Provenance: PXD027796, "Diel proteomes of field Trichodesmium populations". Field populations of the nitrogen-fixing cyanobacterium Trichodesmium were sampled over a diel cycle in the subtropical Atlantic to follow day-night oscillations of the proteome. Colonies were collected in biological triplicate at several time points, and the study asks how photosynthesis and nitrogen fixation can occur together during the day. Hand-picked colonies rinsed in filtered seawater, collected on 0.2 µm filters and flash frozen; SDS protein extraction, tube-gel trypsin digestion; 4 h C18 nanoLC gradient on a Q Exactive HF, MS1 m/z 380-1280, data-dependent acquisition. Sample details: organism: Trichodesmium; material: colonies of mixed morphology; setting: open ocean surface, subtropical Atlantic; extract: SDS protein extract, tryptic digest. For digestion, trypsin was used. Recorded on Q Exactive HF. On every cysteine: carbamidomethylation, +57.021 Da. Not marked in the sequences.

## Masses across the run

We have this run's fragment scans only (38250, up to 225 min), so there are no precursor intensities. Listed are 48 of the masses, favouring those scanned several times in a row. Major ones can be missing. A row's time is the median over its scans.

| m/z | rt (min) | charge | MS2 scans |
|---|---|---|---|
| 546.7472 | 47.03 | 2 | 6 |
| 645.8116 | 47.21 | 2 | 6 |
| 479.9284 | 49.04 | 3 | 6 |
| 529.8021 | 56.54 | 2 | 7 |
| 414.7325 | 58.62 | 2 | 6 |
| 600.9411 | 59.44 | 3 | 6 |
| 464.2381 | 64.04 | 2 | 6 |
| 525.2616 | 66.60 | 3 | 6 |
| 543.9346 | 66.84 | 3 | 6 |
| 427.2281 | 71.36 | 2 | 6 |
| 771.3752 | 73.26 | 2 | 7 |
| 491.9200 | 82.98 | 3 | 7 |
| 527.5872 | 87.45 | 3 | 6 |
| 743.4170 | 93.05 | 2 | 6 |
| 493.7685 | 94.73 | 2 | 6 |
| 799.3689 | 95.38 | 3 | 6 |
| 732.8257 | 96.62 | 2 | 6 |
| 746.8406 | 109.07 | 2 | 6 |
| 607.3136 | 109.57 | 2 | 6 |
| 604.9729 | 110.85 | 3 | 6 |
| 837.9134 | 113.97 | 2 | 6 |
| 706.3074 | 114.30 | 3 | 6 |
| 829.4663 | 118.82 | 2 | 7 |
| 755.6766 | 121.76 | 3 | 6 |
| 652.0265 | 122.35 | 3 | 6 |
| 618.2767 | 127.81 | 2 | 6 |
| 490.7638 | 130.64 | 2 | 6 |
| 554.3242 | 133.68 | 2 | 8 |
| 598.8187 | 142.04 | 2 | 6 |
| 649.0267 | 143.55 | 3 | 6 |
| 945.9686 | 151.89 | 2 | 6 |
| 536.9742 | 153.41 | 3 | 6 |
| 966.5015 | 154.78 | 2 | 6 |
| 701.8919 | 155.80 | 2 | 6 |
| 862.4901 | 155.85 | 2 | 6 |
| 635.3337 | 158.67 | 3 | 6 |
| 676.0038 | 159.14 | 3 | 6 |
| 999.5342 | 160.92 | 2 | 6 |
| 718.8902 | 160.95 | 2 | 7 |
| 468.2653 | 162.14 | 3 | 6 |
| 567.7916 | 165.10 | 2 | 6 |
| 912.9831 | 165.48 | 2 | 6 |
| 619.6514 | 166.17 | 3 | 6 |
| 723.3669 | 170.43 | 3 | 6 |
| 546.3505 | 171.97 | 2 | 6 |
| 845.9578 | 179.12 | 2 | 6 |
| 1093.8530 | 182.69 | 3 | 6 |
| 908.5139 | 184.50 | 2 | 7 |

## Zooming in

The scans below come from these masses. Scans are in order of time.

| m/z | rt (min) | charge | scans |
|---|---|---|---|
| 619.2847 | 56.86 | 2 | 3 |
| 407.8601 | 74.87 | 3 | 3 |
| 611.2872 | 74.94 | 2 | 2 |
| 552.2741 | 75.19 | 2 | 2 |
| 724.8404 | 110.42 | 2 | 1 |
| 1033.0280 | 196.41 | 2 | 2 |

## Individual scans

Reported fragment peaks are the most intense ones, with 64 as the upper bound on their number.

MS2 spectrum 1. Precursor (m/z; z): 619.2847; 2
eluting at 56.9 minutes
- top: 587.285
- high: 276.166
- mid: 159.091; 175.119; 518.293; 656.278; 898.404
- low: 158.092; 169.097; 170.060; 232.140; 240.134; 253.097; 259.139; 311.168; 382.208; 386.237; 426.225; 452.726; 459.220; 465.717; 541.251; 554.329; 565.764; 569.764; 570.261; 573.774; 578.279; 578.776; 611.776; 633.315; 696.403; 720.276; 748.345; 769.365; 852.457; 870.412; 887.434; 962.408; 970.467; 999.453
Marked peaks:
ion	m/z
y1 +R	175.119
y2 +T	276.166
y4 +LE	518.293
y5 +D	633.315
y6 +D	748.345
y7²⁺ +R	452.726
b5	720.276
b7 +LE	962.408
y1-NH3	158.092
y2-NH3	259.139
b3-CH4SO	426.225
b4-CH4SO	541.251
b5-CH4SO	656.278
b6-CH4SO	769.365
b7-CH4SO	898.404
b8-CH4SO	999.453
precursor-CH4SO²⁺	587.285
imm(W)	159.091
Best match: WM(+15.99)RDDLETR [99%]

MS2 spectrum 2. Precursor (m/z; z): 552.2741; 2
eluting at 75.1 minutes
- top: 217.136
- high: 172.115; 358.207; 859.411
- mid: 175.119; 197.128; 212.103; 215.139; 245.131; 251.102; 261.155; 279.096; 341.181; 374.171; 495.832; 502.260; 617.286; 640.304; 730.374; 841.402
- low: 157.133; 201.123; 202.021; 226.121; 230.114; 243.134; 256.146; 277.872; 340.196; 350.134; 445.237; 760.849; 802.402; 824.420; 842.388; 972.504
Marked peaks:
ion	m/z
y2 +NK	261.155
y3 +P	358.207
y4 +S	445.237
y5 +G	502.260
y6 +D	617.286
y7 +I	730.374
y8 +E	859.411
y9 +I	972.504
b2 +MI	245.131
b3 +E	374.171
y3-H2O	340.196
y3-NH3	341.181
y8-H2O	841.402
y8-NH3	842.388
a2	217.136
int. PN	212.103
int. IE-CO	215.139
int. IE	243.134
Best match: MIEIDGSPNK [99%]

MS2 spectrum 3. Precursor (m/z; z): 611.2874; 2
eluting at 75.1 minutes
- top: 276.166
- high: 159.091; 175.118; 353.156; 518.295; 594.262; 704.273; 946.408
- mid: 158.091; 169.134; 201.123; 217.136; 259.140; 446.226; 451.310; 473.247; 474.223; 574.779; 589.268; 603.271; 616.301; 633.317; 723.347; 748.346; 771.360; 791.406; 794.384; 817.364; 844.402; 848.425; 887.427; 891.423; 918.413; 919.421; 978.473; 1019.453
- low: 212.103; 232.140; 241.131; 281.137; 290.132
Compared with scan 1, this peptide measures about 15.99 Da lighter. Recurring here: scan 1's y1, y2, y4, y5 and y6. Moved by the same mass: scan 1's b5 to 704.273, b7 to 946.408.
Marked peaks:
ion	m/z
y1 +R	175.118
y2 +T	276.166
y4 +LE	518.295
y5 +D	633.317
y6 +D	748.346
b3 +WMR	474.223
b5 +DD	704.273
b6 +L	817.364
b7 +E	946.408
y1-NH3	158.091
y2-NH3	259.140
y7-NH3	887.427
a2	290.132
a3	446.226
a7	918.413
imm(W)	159.091
a7 M+1	919.421
Best match: WMRDDLETR [99%]

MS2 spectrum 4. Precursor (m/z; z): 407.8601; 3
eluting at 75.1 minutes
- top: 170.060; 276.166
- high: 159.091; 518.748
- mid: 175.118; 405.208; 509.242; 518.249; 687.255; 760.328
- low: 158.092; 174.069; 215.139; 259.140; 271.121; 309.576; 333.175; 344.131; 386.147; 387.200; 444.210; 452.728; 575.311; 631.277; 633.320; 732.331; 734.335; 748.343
The same neutral mass as scan 3, at another charge and at about the same time. Shared peaks include scan 3's y1, y2, y5 and y6.
Marked peaks:
ion	m/z
y1 +R	175.118
y2 +T	276.166
y3 +E	405.208
y5 +DL	633.320
y6 +D	748.343
y7²⁺ +R	452.728
y8²⁺ +M	518.249
y1-NH3	158.092
y2-NH3	259.140
y3-H2O	387.200
y7-NH3²⁺	444.210
y8-H2O²⁺	509.242
b5-NH3	687.255
b5-NH3²⁺	344.131
imm(W)	159.091
y8²⁺ M+1	518.748
Best match: WMRDDLETR [99%]

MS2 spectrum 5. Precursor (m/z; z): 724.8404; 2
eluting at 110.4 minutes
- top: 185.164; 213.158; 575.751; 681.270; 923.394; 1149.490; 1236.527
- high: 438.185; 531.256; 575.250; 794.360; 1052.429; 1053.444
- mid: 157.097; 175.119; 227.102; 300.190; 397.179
Marked peaks:
ion	m/z
y3 +CMK	438.185
y5 +NE	681.270
y6 +I	794.360
y7 +E	923.394
y8 +E	1052.429
y9 +P	1149.490
y9²⁺	575.250
y10 +S	1236.527
b2 +VL	213.158
b3 +S	300.190
a2	185.164
int. PE	227.102
Best match: VLSPEEINECMK [99%]

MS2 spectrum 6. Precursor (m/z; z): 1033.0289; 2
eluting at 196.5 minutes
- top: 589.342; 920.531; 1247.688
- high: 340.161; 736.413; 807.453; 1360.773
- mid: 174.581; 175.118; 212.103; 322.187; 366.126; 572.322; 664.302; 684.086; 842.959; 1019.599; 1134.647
Marked peaks:
ion	m/z
y1 +R	175.118
y2 +F	322.187
y5 +PGI	589.342
y6 +F	736.413
y7 +A	807.453
y8 +L	920.531
y9 +V	1019.599
y11 +NN	1247.688
y12 +I	1360.773
b3 +SDY	366.126
y5-NH3	572.322
int. PN	212.103
int. PNQ	340.161
Best match: SDYPNQINNVLAFPGIFR [99%]

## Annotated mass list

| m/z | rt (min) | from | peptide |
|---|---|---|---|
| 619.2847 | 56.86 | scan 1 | WM(+15.99)RDDLETR |
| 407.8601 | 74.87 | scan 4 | WMRDDLETR |
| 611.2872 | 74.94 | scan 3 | WMRDDLETR |
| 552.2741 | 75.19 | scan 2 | MIEIDGSPNK |
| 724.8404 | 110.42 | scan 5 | VLSPEEINECMK |
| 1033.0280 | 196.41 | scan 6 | SDYPNQINNVLAFPGIFR |